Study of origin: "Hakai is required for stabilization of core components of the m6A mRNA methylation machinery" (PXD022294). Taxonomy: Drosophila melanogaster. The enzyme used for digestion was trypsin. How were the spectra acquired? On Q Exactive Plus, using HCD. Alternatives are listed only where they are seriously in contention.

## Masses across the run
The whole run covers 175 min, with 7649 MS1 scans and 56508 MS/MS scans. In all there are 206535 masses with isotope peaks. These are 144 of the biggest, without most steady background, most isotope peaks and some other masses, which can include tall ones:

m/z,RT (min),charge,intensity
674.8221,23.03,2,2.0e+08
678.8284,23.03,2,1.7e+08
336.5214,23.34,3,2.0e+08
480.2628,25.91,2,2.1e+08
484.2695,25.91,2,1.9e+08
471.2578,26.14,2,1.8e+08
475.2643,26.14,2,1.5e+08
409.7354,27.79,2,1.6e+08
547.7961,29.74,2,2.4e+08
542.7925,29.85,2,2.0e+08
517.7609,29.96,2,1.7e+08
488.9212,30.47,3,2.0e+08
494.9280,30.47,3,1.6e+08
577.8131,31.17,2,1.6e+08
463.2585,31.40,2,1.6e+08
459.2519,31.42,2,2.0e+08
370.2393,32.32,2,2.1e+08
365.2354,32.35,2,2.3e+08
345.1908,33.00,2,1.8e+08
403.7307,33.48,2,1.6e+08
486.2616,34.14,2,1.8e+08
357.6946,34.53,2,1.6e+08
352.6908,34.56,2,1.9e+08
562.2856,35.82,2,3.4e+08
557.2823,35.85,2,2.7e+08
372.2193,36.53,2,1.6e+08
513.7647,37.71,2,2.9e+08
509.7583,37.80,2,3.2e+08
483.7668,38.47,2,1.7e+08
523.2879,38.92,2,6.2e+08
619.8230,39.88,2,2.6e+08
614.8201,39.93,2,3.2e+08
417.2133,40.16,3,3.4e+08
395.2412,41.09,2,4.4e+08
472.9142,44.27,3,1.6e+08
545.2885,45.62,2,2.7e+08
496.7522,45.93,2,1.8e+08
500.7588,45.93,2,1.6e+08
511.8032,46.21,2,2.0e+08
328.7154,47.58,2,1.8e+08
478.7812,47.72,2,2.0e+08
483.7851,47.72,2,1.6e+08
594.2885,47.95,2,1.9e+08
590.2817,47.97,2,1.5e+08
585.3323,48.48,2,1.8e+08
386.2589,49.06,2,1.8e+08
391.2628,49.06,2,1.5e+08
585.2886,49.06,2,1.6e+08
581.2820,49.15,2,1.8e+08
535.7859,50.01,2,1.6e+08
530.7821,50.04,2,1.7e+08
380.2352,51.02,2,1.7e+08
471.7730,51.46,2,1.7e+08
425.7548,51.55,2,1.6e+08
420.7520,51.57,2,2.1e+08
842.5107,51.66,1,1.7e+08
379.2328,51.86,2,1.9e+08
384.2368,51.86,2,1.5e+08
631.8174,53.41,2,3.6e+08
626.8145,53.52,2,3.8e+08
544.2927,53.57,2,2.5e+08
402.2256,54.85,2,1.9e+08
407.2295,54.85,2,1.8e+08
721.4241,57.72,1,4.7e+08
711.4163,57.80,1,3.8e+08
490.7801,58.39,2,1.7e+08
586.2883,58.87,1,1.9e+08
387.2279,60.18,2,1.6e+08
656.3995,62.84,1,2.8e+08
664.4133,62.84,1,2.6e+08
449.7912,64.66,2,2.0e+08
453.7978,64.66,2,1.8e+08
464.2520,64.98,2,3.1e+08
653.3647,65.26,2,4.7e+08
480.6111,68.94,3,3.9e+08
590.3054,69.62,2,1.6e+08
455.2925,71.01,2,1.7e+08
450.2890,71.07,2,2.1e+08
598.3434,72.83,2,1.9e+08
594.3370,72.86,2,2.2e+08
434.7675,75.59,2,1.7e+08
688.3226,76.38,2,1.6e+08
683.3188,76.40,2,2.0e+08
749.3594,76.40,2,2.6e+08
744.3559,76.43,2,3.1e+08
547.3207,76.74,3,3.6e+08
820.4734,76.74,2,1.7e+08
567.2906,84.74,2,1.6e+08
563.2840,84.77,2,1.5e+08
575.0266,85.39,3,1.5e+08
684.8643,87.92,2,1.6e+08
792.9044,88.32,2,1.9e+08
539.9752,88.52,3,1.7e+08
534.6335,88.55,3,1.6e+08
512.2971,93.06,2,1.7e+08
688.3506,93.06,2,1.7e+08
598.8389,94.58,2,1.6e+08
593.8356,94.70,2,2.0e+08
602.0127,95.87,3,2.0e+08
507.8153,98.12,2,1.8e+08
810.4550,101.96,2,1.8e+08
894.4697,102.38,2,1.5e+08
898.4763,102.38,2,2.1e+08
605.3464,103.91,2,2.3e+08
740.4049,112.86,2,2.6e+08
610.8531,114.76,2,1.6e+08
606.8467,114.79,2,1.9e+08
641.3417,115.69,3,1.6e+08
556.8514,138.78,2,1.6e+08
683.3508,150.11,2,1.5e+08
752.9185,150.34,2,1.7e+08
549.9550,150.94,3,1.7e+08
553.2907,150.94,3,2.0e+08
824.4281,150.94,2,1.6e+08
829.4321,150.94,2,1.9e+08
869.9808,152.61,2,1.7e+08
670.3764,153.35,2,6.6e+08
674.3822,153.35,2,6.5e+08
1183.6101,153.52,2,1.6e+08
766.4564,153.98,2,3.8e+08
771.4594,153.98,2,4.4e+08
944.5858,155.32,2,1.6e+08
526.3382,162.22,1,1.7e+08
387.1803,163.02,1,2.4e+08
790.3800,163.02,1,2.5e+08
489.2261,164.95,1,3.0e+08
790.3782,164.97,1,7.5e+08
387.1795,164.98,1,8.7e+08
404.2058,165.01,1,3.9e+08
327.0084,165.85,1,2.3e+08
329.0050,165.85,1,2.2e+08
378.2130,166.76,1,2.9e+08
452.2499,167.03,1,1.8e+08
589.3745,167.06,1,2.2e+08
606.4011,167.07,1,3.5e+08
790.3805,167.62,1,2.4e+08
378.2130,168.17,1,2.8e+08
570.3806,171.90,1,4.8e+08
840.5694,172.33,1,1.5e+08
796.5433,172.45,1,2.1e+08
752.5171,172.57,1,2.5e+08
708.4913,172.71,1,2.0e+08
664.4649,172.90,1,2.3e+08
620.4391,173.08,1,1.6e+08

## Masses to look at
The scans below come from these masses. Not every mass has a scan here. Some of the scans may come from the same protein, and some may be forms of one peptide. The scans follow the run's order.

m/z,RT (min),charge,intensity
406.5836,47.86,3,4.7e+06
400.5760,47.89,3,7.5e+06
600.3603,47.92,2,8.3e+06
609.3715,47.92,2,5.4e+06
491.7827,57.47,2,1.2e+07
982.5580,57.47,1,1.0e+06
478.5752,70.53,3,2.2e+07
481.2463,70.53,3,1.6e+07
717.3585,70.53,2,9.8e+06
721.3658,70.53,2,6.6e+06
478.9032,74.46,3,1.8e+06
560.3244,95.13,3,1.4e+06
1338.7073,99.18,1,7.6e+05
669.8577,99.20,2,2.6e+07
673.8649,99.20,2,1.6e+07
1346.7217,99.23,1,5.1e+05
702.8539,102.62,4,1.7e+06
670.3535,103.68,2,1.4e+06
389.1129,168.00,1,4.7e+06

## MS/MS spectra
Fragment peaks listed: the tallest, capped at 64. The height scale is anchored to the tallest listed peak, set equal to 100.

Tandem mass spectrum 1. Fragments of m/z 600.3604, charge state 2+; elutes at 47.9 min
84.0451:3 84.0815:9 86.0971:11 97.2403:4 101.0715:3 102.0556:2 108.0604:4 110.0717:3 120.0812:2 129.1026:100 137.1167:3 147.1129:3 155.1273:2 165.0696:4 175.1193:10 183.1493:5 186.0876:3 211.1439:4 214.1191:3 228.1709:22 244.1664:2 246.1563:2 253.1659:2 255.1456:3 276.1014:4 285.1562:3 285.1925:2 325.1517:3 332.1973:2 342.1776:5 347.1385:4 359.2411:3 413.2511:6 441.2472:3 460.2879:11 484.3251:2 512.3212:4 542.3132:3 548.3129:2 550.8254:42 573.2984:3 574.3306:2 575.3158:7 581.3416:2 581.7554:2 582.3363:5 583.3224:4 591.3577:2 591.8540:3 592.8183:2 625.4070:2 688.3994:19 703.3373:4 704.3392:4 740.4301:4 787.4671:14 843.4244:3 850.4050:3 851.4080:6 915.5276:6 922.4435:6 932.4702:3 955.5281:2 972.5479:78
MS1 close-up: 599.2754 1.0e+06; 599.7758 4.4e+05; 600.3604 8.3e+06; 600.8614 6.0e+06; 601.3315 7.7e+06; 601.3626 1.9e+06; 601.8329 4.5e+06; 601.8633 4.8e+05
Match: VKGQVLDTLAR 0.99
What each peak is:
84.0451 3 imm Q-NH3
84.0815 9 imm K-NH3
86.0971 11 imm L/I
97.2403 4 ?
101.0715 3 imm Q
102.0556 2 ?
108.0604 4 ?
110.0717 3 ?
120.0812 2 ?
129.1026 100 ?
137.1167 3 ?
147.1129 3 ?
155.1273 2 ?
165.0696 4 ?
175.1193 10 y1
183.1493 5 ?
186.0876 3 internal-GQ
211.1439 4 b2-NH3
214.1191 3 ?
228.1709 22 b2
244.1664 2 ?
246.1563 2 y2
253.1659 2 ?
255.1456 3 ?
276.1014 4 ?
285.1562 3 internal-GQV
285.1925 2 b3
325.1517 3 ?
332.1973 2 ?
342.1776 5 ?
347.1385 4 ?
359.2411 3 y3
413.2511 6 b4
441.2472 3 ?
460.2879 11 y4
484.3251 2 a5
512.3212 4 b5
542.3132 3 y10-NH3++
548.3129 2 ?
550.8254 42 y10++
573.2984 3 ?
574.3306 2 ?
575.3158 7 y5
581.3416 2 ?
581.7554 2 ?
582.3363 5 ?
583.3224 4 ?
591.3577 2 prec-H2O++
591.8540 3 ?
592.8183 2 ?
625.4070 2 b6
688.3994 19 y6
703.3373 4 ?
704.3392 4 ?
740.4301 4 b7
787.4671 14 y7
843.4244 3 ?
850.4050 3 ?
851.4080 6 ?
915.5276 6 y8
922.4435 6 ?
932.4702 3 ?
955.5281 2 y9-NH3
972.5479 78 y9

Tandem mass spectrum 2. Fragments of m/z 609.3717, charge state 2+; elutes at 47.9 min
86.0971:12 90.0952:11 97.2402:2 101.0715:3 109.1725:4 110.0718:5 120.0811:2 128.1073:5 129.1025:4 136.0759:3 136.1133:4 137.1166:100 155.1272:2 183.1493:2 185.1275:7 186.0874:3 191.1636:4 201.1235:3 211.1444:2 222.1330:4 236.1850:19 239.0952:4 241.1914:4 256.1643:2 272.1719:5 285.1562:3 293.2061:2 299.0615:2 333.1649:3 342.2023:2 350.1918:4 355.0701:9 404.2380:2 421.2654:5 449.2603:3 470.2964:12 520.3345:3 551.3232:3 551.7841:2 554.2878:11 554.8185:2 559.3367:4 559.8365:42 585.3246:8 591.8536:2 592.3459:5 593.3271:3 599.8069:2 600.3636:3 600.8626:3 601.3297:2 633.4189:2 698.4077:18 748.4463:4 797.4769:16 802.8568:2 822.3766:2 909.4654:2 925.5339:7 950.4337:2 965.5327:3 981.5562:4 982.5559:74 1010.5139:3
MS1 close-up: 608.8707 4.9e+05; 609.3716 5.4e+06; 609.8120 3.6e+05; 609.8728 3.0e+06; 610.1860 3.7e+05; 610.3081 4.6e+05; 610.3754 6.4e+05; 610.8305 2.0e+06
Match: VK(+8.01)GQVLDTLAR(+10.01) 0.99
What each peak is:
86.0971 12 imm L/I
90.0952 11 ?
97.2402 2 ?
101.0715 3 imm Q
109.1725 4 ?
110.0718 5 ?
120.0811 2 ?
128.1073 5 ?
129.1025 4 ?
136.0759 3 ?
136.1133 4 ?
137.1166 100 ?
155.1272 2 ?
183.1493 2 ?
185.1275 7 y1
186.0874 3 internal-GQ
191.1636 4 ?
201.1235 3 ?
211.1444 2 ?
222.1330 4 ?
236.1850 19 b2
239.0952 4 ?
241.1914 4 ?
256.1643 2 y2
272.1719 5 ?
285.1562 3 internal-GQV
293.2061 2 b3
299.0615 2 ?
333.1649 3 ?
342.2023 2 ?
350.1918 4 ?
355.0701 9 ?
404.2380 2 b4-NH3
421.2654 5 b4
449.2603 3 ?
470.2964 12 y4
520.3345 3 b5
551.3232 3 y10-NH3++
551.7841 2 ?
554.2878 11 ?
554.8185 2 ?
559.3367 4 ?
559.8365 42 y10++
585.3246 8 y5
591.8536 2 ?
592.3459 5 ?
593.3271 3 ?
599.8069 2 ?
600.3636 3 prec-H2O++
600.8626 3 prec-NH3++
601.3297 2 ?
633.4189 2 b6
698.4077 18 y6
748.4463 4 b7
797.4769 16 y7
802.8568 2 ?
822.3766 2 ?
909.4654 2 ?
925.5339 7 y8
950.4337 2 ?
965.5327 3 y9-NH3
981.5562 4 ?
982.5559 74 y9
1010.5139 3 ?

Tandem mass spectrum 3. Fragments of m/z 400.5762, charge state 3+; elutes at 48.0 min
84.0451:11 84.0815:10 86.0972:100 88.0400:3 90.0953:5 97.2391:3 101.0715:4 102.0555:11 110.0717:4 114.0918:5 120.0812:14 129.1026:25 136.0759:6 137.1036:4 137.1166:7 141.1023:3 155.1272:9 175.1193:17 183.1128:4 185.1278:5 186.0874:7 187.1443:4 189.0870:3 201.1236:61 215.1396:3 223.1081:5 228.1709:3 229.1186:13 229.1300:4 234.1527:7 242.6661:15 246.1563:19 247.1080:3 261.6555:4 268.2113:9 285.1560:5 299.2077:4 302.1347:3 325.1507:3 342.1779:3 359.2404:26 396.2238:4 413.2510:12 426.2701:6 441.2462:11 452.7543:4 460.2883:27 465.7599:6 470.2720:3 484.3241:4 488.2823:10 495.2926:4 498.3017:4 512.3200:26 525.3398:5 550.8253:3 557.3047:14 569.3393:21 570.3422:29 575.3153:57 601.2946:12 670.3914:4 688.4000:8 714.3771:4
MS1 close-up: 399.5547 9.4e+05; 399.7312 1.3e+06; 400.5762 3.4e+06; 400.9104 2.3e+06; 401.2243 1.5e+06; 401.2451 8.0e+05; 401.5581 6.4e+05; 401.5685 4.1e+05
Same neutral mass as scan 1, at another charge and at about the same time. Shared peaks include that scan's b5, y1, y2, y3, y4, y5, y6 and y10++.
Match: VKGQVLDTLAR 0.99
What each peak is:
84.0451 11 imm Q-NH3
84.0815 10 imm K-NH3
86.0972 100 imm L/I
88.0400 3 imm D
90.0953 5 ?
97.2391 3 ?
101.0715 4 imm Q
102.0555 11 ?
110.0717 4 ?
114.0918 5 ?
120.0812 14 ?
129.1026 25 ?
136.0759 6 ?
137.1036 4 ?
137.1166 7 ?
141.1023 3 ?
155.1272 9 ?
175.1193 17 y1
183.1128 4 ?
185.1278 5 internal-LA
186.0874 7 internal-GQ
187.1443 4 internal-TL-CO
189.0870 3 ?
201.1236 61 internal-LD-CO
215.1396 3 internal-TL
223.1081 5 ?
228.1709 3 b2
229.1186 13 internal-LD
229.1300 4 y2-NH3
234.1527 7 ?
242.6661 15 ?
246.1563 19 y2
247.1080 3 ?
261.6555 4 ?
268.2113 9 ?
285.1560 5 internal-GQV
299.2077 4 ?
302.1347 3 ?
325.1507 3 ?
342.1779 3 ?
359.2404 26 y3
396.2238 4 b4-NH3
413.2510 12 b4
426.2701 6 ?
441.2462 11 ?
452.7543 4 ?
460.2883 27 y4
465.7599 6 ?
470.2720 3 ?
484.3241 4 a5
488.2823 10 ?
495.2926 4 b5-NH3
498.3017 4 ?
512.3200 26 b5
525.3398 5 ?
550.8253 3 y10++
557.3047 14 y5-H2O
569.3393 21 ?
570.3422 29 ?
575.3153 57 y5
601.2946 12 ?
670.3914 4 y6-H2O
688.4000 8 y6
714.3771 4 ?

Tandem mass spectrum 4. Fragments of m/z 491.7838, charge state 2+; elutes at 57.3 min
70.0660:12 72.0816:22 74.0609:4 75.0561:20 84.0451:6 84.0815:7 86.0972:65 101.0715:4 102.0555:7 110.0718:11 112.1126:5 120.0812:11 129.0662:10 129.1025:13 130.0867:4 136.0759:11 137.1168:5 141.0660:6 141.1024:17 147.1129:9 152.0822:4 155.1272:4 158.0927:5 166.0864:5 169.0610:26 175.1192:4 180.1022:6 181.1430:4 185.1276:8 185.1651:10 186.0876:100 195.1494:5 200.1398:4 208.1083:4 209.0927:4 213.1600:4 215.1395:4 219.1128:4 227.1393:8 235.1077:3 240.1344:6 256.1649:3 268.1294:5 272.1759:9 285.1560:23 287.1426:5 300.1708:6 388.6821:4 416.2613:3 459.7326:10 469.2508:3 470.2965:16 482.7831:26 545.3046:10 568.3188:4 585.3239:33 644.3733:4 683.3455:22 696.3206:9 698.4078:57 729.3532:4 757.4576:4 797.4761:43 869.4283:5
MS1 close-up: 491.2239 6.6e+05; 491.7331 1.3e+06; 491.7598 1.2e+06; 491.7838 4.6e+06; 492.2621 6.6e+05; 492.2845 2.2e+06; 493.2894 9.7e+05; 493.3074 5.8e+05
Relative to scan 2, the neutral mass is about 235.18 Da lighter. The peaks in common include scan 2's y1, y2, y4, y5, y6 and y7. Shifted by that mass: scan 2's b4 to 186.0876 (b2 here), b5 to 285.1560 (b3 here).
Match: GQVLDTLAR(+10.01) 0.99
What each peak is:
70.0660 12 ?
72.0816 22 imm V
74.0609 4 imm T
75.0561 20 ?
84.0451 6 imm Q-NH3
84.0815 7 ?
86.0972 65 imm L/I
101.0715 4 imm Q
102.0555 7 ?
110.0718 11 ?
112.1126 5 ?
120.0812 11 ?
129.0662 10 ?
129.1025 13 ?
130.0867 4 ?
136.0759 11 ?
137.1168 5 ?
141.0660 6 ?
141.1024 17 ?
147.1129 9 ?
152.0822 4 ?
155.1272 4 ?
158.0927 5 a2
166.0864 5 ?
169.0610 26 b2-NH3
175.1192 4 ?
180.1022 6 ?
181.1430 4 ?
185.1276 8 y1
185.1651 10 internal-VL-CO
186.0876 100 b2
195.1494 5 ?
200.1398 4 ?
208.1083 4 ?
209.0927 4 ?
213.1600 4 internal-VL
215.1395 4 internal-TL
219.1128 4 ?
227.1393 8 y4-NH3++
235.1077 3 ?
240.1344 6 ?
256.1649 3 y2
268.1294 5 b3-NH3
272.1759 9 ?
285.1560 23 b3
287.1426 5 ?
300.1708 6 ?
388.6821 4 ?
416.2613 3 ?
459.7326 10 ?
469.2508 3 ?
470.2965 16 y4
482.7831 26 ?
545.3046 10 ?
568.3188 4 ?
585.3239 33 y5
644.3733 4 ?
683.3455 22 ?
696.3206 9 ?
698.4078 57 y6
729.3532 4 ?
757.4576 4 ?
797.4761 43 y7
869.4283 5 ?

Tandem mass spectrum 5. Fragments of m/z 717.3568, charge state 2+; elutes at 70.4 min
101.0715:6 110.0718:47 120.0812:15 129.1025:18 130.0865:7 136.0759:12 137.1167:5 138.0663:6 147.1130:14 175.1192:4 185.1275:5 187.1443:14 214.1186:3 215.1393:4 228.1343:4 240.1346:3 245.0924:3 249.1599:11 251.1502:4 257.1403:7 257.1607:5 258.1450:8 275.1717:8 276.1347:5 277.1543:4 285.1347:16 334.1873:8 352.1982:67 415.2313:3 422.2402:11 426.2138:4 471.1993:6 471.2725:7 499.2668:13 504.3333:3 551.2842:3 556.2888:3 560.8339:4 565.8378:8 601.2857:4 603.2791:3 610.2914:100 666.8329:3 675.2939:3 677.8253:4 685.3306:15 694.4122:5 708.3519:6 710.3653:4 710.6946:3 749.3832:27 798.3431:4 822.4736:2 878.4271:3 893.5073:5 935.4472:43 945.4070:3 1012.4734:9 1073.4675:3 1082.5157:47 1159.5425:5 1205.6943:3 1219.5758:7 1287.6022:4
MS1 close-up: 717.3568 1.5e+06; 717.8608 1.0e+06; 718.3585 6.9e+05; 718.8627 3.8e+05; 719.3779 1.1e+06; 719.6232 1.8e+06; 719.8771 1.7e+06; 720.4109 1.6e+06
Match: TLHFGEPTEFQK 0.99
What each peak is:
101.0715 6 imm Q
110.0718 47 imm H
120.0812 15 imm F
129.1025 18 y1-H2O
130.0865 7 y1-NH3
136.0759 12 ?
137.1167 5 ?
138.0663 6 ?
147.1130 14 y1
175.1192 4 ?
185.1275 5 ?
187.1443 14 a2
214.1186 3 ?
215.1393 4 b2
228.1343 4 ?
240.1346 3 ?
245.0924 3 ?
249.1599 11 ?
251.1502 4 internal-LH
257.1403 7 internal-HF-CO
257.1607 5 y2-H2O
258.1450 8 y2-NH3
275.1717 8 y2
276.1347 5 internal-FQ
277.1543 4 ?
285.1347 16 internal-HF
334.1873 8 b3-H2O
352.1982 67 b3
415.2313 3 ?
422.2402 11 y3
426.2138 4 ?
471.1993 6 internal-HFGE
471.2725 7 a4
499.2668 13 b4
504.3333 3 ?
551.2842 3 y4
556.2888 3 b5
560.8339 4 ?
565.8378 8 ?
601.2857 4 y10-H2O++
603.2791 3 internal-PTEFQ
610.2914 100 y10++
666.8329 3 y11++
675.2939 3 ?
677.8253 4 ?
685.3306 15 b6
694.4122 5 ?
708.3519 6 prec-H2O++
710.3653 4 ?
710.6946 3 ?
749.3832 27 y6
798.3431 4 ?
822.4736 2 ?
878.4271 3 y7
893.5073 5 ?
935.4472 43 y8
945.4070 3 ?
1012.4734 9 b9
1073.4675 3 ?
1082.5157 47 y9
1159.5425 5 b10
1205.6943 3 ?
1219.5758 7 y10
1287.6022 4 b11

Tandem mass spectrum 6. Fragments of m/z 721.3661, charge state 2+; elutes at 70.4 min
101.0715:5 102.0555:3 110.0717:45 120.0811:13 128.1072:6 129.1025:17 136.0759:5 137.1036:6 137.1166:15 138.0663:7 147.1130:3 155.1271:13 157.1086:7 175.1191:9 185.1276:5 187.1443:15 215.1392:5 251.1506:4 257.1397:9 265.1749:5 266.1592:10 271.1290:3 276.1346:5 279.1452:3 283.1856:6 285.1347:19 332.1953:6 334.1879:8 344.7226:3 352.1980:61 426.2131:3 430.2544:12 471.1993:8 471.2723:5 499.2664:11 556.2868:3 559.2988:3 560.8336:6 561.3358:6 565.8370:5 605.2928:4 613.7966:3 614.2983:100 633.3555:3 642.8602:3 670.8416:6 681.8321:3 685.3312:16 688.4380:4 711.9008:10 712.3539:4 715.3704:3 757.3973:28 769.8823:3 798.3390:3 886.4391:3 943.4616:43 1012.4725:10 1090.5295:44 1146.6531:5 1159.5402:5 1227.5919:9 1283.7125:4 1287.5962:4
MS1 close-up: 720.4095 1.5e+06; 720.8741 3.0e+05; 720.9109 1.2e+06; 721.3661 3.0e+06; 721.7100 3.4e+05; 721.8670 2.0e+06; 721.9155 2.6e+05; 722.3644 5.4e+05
Against scan 5, the neutral mass is about 8.02 Da heavier. Recurring here: scan 5's b2, b3, b4, b5, b6, b9, b10 and b11. Moved by the same mass: that scan's y1 to 155.1271, y2 to 283.1856, y3 to 430.2544, y4 to 559.2988, y6 to 757.3973.
Match: TLHFGEPTEFQK(+8.01) 0.99
What each peak is:
101.0715 5 imm Q
102.0555 3 imm E
110.0717 45 imm H
120.0811 13 imm F
128.1072 6 ?
129.1025 17 ?
136.0759 5 ?
137.1036 6 ?
137.1166 15 y1-H2O
138.0663 7 ?
147.1130 3 ?
155.1271 13 y1
157.1086 7 ?
175.1191 9 ?
185.1276 5 ?
187.1443 15 a2
215.1392 5 b2
251.1506 4 internal-LH
257.1397 9 internal-HF-CO
265.1749 5 y2-H2O
266.1592 10 y2-NH3
271.1290 3 ?
276.1346 5 internal-FQ
279.1452 3 ?
283.1856 6 y2
285.1347 19 internal-HF
332.1953 6 ?
334.1879 8 b3-H2O
344.7226 3 ?
352.1980 61 b3
426.2131 3 ?
430.2544 12 y3
471.1993 8 internal-HFGE
471.2723 5 a4
499.2664 11 b4
556.2868 3 b5
559.2988 3 y4
560.8336 6 ?
561.3358 6 ?
565.8370 5 ?
605.2928 4 y10-H2O++
613.7966 3 ?
614.2983 100 y10++
633.3555 3 ?
642.8602 3 ?
670.8416 6 y11++
681.8321 3 ?
685.3312 16 b6
688.4380 4 ?
711.9008 10 ?
712.3539 4 prec-H2O++
715.3704 3 ?
757.3973 28 y6
769.8823 3 ?
798.3390 3 ?
886.4391 3 y7
943.4616 43 y8
1012.4725 10 b9
1090.5295 44 y9
1146.6531 5 ?
1159.5402 5 b10
1227.5919 9 y10
1283.7125 4 ?
1287.5962 4 b11

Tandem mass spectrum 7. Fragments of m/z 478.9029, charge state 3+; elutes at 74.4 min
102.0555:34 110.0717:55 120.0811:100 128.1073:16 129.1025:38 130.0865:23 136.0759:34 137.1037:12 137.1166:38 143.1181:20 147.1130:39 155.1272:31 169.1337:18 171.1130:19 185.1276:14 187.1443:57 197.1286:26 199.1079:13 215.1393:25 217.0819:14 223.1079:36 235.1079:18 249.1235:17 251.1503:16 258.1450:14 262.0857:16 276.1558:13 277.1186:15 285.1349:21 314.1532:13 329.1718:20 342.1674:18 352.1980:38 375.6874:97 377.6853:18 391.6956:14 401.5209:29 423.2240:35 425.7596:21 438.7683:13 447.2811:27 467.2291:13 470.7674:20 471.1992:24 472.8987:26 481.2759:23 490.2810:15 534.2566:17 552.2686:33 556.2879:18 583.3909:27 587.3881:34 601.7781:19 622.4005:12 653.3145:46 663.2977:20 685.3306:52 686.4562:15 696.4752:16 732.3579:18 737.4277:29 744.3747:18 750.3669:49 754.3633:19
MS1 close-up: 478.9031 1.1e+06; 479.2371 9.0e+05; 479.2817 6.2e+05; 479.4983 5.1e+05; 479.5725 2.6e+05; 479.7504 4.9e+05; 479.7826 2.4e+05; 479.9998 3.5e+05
Compared with scan 5, this peptide measures about 0.99 Da heavier. The peaks in common include scan 5's b2, b3, b5, b6 and y1. Shifted by that mass: that scan's y2 to 276.1558, y3 to 423.2240, y4 to 552.2686, y6 to 750.3669.
Match: TLHFGEPTEFQ(+0.98)K 0.99
What each peak is:
102.0555 34 imm E
110.0717 55 imm H
120.0811 100 imm F
128.1073 16 ?
129.1025 38 y1-H2O
130.0865 23 y1-NH3
136.0759 34 ?
137.1037 12 ?
137.1166 38 ?
143.1181 20 ?
147.1130 39 y1
155.1272 31 ?
169.1337 18 ?
171.1130 19 internal-PT-CO
185.1276 14 ?
187.1443 57 a2
197.1286 26 b2-H2O
199.1079 13 internal-PT
215.1393 25 b2
217.0819 14 ?
223.1079 36 ?
235.1079 18 ?
249.1235 17 internal-EF-CO
251.1503 16 internal-LH
258.1450 14 y2-H2O
262.0857 16 ?
276.1558 13 y2
277.1186 15 internal-EF
285.1349 21 internal-HF
314.1532 13 ?
329.1718 20 ?
342.1674 18 ?
352.1980 38 b3
375.6874 97 y6++
377.6853 18 ?
391.6956 14 b7++
401.5209 29 ?
423.2240 35 y3
425.7596 21 ?
438.7683 13 ?
447.2811 27 ?
467.2291 13 ?
470.7674 20 ?
471.1992 24 internal-HFGE
472.8987 26 prec-H2O+++
481.2759 23 ?
490.2810 15 ?
534.2566 17 y4-H2O
552.2686 33 y4
556.2879 18 b5
583.3909 27 ?
587.3881 34 ?
601.7781 19 y10-H2O++
622.4005 12 ?
653.3145 46 y5
663.2977 20 ?
685.3306 52 b6
686.4562 15 ?
696.4752 16 ?
732.3579 18 y6-H2O
737.4277 29 ?
744.3747 18 ?
750.3669 49 y6
754.3633 19 ?

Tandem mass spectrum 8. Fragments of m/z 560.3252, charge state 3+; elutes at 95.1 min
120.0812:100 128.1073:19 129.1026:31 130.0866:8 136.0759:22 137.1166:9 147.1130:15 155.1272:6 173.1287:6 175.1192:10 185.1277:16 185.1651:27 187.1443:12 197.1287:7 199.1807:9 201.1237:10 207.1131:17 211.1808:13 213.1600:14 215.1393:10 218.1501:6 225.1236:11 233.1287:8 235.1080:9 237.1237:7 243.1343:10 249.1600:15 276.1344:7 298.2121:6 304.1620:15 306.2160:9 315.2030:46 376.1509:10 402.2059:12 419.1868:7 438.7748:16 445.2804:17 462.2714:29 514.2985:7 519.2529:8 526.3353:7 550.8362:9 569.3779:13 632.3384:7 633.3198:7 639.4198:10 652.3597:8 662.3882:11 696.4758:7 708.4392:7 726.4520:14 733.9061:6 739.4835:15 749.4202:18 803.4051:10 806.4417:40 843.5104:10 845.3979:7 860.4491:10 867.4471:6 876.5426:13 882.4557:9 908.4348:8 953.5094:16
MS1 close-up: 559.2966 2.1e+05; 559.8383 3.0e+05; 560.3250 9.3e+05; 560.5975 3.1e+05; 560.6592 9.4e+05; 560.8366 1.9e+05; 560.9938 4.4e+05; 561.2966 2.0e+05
Match: VLKGQLSFGSTVFPAK 0.99
What each peak is:
120.0812 100 imm F
128.1073 19 ?
129.1026 31 y1-H2O
130.0866 8 y1-NH3
136.0759 22 ?
137.1166 9 ?
147.1130 15 y1
155.1272 6 ?
173.1287 6 ?
175.1192 10 ?
185.1277 16 ?
185.1651 27 a2
187.1443 12 ?
197.1287 7 ?
199.1807 9 ?
201.1237 10 y2-NH3
207.1131 17 internal-SF-CO
211.1808 13 ?
213.1600 14 b2
215.1393 10 ?
218.1501 6 y2
225.1236 11 ?
233.1287 8 ?
235.1080 9 internal-SF
237.1237 7 ?
243.1343 10 ?
249.1600 15 ?
276.1344 7 ?
298.2121 6 ?
304.1620 15 ?
306.2160 9 ?
315.2030 46 y3
376.1509 10 ?
402.2059 12 ?
419.1868 7 ?
438.7748 16 ?
445.2804 17 ?
462.2714 29 y4
514.2985 7 ?
519.2529 8 ?
526.3353 7 b5
550.8362 9 ?
569.3779 13 ?
632.3384 7 y12-H2O++
633.3198 7 ?
639.4198 10 b6
652.3597 8 ?
662.3882 11 y6
696.4758 7 ?
708.4392 7 b7-H2O
726.4520 14 b7
733.9061 6 y14++
739.4835 15 ?
749.4202 18 y7
803.4051 10 ?
806.4417 40 y8
843.5104 10 ?
845.3979 7 ?
860.4491 10 ?
867.4471 6 ?
876.5426 13 ?
882.4557 9 ?
908.4348 8 ?
953.5094 16 y9

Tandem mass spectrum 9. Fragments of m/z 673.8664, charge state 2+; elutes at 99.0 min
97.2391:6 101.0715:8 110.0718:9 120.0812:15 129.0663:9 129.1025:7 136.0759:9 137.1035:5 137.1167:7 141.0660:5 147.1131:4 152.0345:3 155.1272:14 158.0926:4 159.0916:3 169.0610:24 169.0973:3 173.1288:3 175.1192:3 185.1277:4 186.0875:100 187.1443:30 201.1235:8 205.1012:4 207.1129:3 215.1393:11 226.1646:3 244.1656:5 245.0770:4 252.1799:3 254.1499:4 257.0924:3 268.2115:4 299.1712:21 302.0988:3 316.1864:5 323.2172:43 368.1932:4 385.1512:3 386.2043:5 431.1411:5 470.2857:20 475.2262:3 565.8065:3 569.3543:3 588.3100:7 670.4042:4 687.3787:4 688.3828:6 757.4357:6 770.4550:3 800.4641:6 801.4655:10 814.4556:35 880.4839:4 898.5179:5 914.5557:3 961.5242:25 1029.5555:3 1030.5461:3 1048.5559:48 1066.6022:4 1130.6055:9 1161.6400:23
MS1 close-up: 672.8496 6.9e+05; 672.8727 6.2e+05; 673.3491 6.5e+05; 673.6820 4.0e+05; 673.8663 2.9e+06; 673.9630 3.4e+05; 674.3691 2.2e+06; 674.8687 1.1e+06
Match: GQLSFGSTVFPAK(+8.01) 0.99
What each peak is:
97.2391 6 ?
101.0715 8 imm Q
110.0718 9 ?
120.0812 15 imm F
129.0663 9 ?
129.1025 7 ?
136.0759 9 ?
137.1035 5 ?
137.1167 7 y1-H2O
141.0660 5 ?
147.1131 4 ?
152.0345 3 ?
155.1272 14 y1
158.0926 4 a2
159.0916 3 ?
169.0610 24 b2-NH3
169.0973 3 internal-PA
173.1288 3 internal-LS-CO
175.1192 3 ?
185.1277 4 ?
186.0875 100 b2
187.1443 30 ?
201.1235 8 internal-LS
205.1012 4 ?
207.1129 3 ?
215.1393 11 ?
226.1646 3 y2
244.1656 5 ?
245.0770 4 ?
252.1799 3 ?
254.1499 4 ?
257.0924 3 ?
268.2115 4 ?
299.1712 21 b3
302.0988 3 ?
316.1864 5 ?
323.2172 43 y3
368.1932 4 b4-H2O
385.1512 3 ?
386.2043 5 b4
431.1411 5 ?
470.2857 20 y4
475.2262 3 ?
565.8065 3 ?
569.3543 3 y5
588.3100 7 ?
670.4042 4 y6
687.3787 4 ?
688.3828 6 ?
757.4357 6 y7
770.4550 3 ?
800.4641 6 ?
801.4655 10 ?
814.4556 35 y8
880.4839 4 ?
898.5179 5 ?
914.5557 3 ?
961.5242 25 y9
1029.5555 3 ?
1030.5461 3 y10-H2O
1048.5559 48 y10
1066.6022 4 ?
1130.6055 9 ?
1161.6400 23 y11

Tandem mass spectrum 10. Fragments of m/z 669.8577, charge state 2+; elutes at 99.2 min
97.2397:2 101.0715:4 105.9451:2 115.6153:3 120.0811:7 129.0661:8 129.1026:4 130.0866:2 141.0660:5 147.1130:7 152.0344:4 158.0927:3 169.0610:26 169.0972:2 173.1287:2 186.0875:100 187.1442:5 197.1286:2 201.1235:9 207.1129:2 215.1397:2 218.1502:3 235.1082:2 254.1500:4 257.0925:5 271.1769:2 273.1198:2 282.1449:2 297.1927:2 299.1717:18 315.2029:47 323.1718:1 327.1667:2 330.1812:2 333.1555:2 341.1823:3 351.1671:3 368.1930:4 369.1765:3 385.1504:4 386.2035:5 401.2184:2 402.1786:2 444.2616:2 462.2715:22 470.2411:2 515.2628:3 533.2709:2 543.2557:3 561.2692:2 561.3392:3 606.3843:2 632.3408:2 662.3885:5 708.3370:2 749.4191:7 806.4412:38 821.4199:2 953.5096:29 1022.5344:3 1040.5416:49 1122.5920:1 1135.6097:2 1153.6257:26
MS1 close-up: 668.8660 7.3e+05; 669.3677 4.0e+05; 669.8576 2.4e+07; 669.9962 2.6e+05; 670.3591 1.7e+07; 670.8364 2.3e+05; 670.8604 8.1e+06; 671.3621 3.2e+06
Relative to scan 9, this peptide measures about 8.02 Da lighter. Shared peaks include scan 9's b2, b3 and b4. Moved by the same mass: that scan's y1 to 147.1130, y2 to 218.1502, y3 to 315.2029, y4 to 462.2715, y5 to 561.3392.
Match: GQLSFGSTVFPAK 0.99
What each peak is:
97.2397 2 ?
101.0715 4 imm Q
105.9451 2 ?
115.6153 3 ?
120.0811 7 imm F
129.0661 8 ?
129.1026 4 y1-H2O
130.0866 2 y1-NH3
141.0660 5 ?
147.1130 7 y1
152.0344 4 ?
158.0927 3 a2
169.0610 26 b2-NH3
169.0972 2 internal-PA
173.1287 2 ?
186.0875 100 b2
187.1442 5 ?
197.1286 2 ?
201.1235 9 y2-NH3
207.1129 2 internal-SF-CO
215.1397 2 ?
218.1502 3 y2
235.1082 2 internal-SF
254.1500 4 ?
257.0925 5 ?
271.1769 2 a3
273.1198 2 ?
282.1449 2 b3-NH3
297.1927 2 y3-H2O
299.1717 18 b3
315.2029 47 y3
323.1718 1 ?
327.1667 2 ?
330.1812 2 ?
333.1555 2 ?
341.1823 3 ?
351.1671 3 ?
368.1930 4 b4-H2O
369.1765 3 b4-NH3
385.1504 4 ?
386.2035 5 b4
401.2184 2 ?
402.1786 2 ?
444.2616 2 y4-H2O
462.2715 22 y4
470.2411 2 ?
515.2628 3 b5-H2O
533.2709 2 b5
543.2557 3 ?
561.2692 2 ?
561.3392 3 y5
606.3843 2 ?
632.3408 2 y12-H2O++
662.3885 5 y6
708.3370 2 ?
749.4191 7 y7
806.4412 38 y8
821.4199 2 ?
953.5096 29 y9
1022.5344 3 y10-H2O
1040.5416 49 y10
1122.5920 1 ?
1135.6097 2 y11-H2O
1153.6257 26 y11

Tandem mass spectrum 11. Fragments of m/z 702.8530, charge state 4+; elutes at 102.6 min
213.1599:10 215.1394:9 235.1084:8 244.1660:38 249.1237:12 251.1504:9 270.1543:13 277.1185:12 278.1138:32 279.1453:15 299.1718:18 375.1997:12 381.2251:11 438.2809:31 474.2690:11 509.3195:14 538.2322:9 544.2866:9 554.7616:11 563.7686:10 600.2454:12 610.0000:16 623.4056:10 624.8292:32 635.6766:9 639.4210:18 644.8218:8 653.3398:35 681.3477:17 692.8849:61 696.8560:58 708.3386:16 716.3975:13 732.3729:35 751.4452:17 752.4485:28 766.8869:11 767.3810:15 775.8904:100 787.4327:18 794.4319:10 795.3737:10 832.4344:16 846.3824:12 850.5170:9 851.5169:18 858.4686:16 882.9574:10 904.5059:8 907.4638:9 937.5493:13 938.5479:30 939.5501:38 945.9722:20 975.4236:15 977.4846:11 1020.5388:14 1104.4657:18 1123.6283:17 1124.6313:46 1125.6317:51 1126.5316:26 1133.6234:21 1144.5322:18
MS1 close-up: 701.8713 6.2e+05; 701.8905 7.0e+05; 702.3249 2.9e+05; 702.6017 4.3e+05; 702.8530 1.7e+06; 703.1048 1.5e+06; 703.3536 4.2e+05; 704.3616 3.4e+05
Match: DKYMGLSFTTISASGPNGSVIHYHPK as its M+1 isotope 0.99
What each peak is:
213.1599 10 ?
215.1394 9 ?
235.1084 8 ?
244.1660 38 y2
249.1237 12 ?
251.1504 9 ?
270.1543 13 ?
277.1185 12 ?
278.1138 32 ?
279.1453 15 ?
299.1718 18 ?
375.1997 12 ?
381.2251 11 y3
438.2809 31 ?
474.2690 11 ?
509.3195 14 ?
538.2322 9 b4
544.2866 9 y4
554.7616 11 ?
563.7686 10 b10-H2O++
600.2454 12 ?
610.0000 16 ?
623.4056 10 ?
624.8292 32 y11++
635.6766 9 ?
639.4210 18 ?
644.8218 8 y12-NH3++
653.3398 35 y12++
681.3477 17 y5
692.8849 61 ?
696.8560 58 y13++
708.3386 16 b6
716.3975 13 ?
732.3729 35 y14++
751.4452 17 ?
752.4485 28 ?
766.8869 11 y15-H2O++
767.3810 15 y15-NH3++
775.8904 100 y15++
787.4327 18 ?
794.4319 10 y6
795.3737 10 b7
832.4344 16 y16++
846.3824 12 ?
850.5170 9 ?
851.5169 18 ?
858.4686 16 ?
882.9574 10 y17++
904.5059 8 ?
907.4638 9 ?
937.5493 13 ?
938.5479 30 ?
939.5501 38 ?
945.9722 20 ?
975.4236 15 ?
977.4846 11 ?
1020.5388 14 ?
1104.4657 18 ?
1123.6283 17 ?
1124.6313 46 ?
1125.6317 51 ?
1126.5316 26 b10-H2O
1133.6234 21 ?
1144.5322 18 b10

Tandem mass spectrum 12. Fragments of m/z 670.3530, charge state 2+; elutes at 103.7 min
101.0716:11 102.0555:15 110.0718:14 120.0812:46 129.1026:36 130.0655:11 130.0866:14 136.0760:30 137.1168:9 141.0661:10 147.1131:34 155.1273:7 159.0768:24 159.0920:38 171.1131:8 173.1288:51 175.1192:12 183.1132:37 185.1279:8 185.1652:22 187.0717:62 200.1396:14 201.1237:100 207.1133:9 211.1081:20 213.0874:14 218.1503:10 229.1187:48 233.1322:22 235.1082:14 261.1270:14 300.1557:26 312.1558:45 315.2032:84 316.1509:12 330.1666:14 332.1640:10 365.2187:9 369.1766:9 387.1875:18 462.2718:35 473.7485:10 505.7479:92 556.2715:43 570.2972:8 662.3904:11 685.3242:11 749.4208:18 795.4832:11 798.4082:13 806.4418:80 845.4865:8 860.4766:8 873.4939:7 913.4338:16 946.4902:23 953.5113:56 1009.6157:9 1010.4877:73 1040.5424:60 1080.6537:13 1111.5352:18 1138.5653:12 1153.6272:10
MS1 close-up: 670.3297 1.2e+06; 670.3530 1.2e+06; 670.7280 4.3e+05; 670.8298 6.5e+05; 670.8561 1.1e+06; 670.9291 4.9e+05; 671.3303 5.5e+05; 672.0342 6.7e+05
Compared with scan 10, this peptide measures about 0.99 Da heavier. Shared peaks include scan 10's y3, y4, y6, y7, y8, y9, y10 and y11. Moved by the same mass: that scan's b2 to 187.0717, b3 to 300.1557, b4 to 387.1875.
Match: GQ(+0.98)LSFGSTVFPAK 0.98
What each peak is:
101.0716 11 ?
102.0555 15 ?
110.0718 14 ?
120.0812 46 imm F
129.1026 36 y1-H2O
130.0655 11 ?
130.0866 14 y1-NH3
136.0760 30 ?
137.1168 9 ?
141.0661 10 ?
147.1131 34 y1
155.1273 7 ?
159.0768 24 a2
159.0920 38 ?
171.1131 8 ?
173.1288 51 ?
175.1192 12 ?
183.1132 37 ?
185.1279 8 ?
185.1652 22 ?
187.0717 62 b2
200.1396 14 y2-H2O
201.1237 100 y2-NH3
207.1133 9 internal-SF-CO
211.1081 20 ?
213.0874 14 ?
218.1503 10 y2
229.1187 48 ?
233.1322 22 ?
235.1082 14 internal-SF
261.1270 14 ?
300.1557 26 b3
312.1558 45 internal-Q(+0.98)LS-H2O
315.2032 84 y3
316.1509 12 ?
330.1666 14 internal-Q(+0.98)LS
332.1640 10 ?
365.2187 9 ?
369.1766 9 b4-H2O
387.1875 18 b4
462.2718 35 y4
473.7485 10 ?
505.7479 92 ?
556.2715 43 ?
570.2972 8 ?
662.3904 11 y6
685.3242 11 ?
749.4208 18 y7
795.4832 11 ?
798.4082 13 ?
806.4418 80 y8
845.4865 8 ?
860.4766 8 ?
873.4939 7 ?
913.4338 16 ?
946.4902 23 ?
953.5113 56 y9
1009.6157 9 ?
1010.4877 73 ?
1040.5424 60 y10
1080.6537 13 ?
1111.5352 18 ?
1138.5653 12 ?
1153.6272 10 y11

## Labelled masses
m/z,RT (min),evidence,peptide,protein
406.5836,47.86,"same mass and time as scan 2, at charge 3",VK(+8.01)GQVLDTLAR(+10.01),ApepP
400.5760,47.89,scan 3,VKGQVLDTLAR,ApepP
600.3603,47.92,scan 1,VKGQVLDTLAR,ApepP
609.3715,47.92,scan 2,VK(+8.01)GQVLDTLAR(+10.01),ApepP
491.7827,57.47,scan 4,GQVLDTLAR(+10.01),ApepP
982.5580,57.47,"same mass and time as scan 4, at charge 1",GQVLDTLAR(+10.01),ApepP
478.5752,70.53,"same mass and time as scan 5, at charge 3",TLHFGEPTEFQK,ApepP
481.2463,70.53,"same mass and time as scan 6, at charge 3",TLHFGEPTEFQK(+8.01),ApepP
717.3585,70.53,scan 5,TLHFGEPTEFQK,ApepP
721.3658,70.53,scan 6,TLHFGEPTEFQK(+8.01),ApepP
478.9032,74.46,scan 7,TLHFGEPTEFQ(+0.98)K,ApepP
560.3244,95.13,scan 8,VLKGQLSFGSTVFPAK,ApepP
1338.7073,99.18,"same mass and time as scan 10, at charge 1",GQLSFGSTVFPAK,ApepP
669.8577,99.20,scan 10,GQLSFGSTVFPAK,ApepP
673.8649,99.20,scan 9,GQLSFGSTVFPAK(+8.01),ApepP
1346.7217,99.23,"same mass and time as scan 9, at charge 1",GQLSFGSTVFPAK(+8.01),ApepP
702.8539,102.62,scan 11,DKYMGLSFTTISASGPNGSVIHYHPK as its M+1 isotope,ApepP
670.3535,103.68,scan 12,GQ(+0.98)LSFGSTVFPAK,ApepP
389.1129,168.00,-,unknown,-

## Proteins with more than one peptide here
- Scans 1, 2, 3, 4, 5, 6, 7, 8, 9, 10, 11 and 12: 6 peptides of Xaa-Pro aminopeptidase ApepP (ApepP, Q9VJG0). These scans cover residues 367-392, 423-434 and 440-466 of its 613 residues.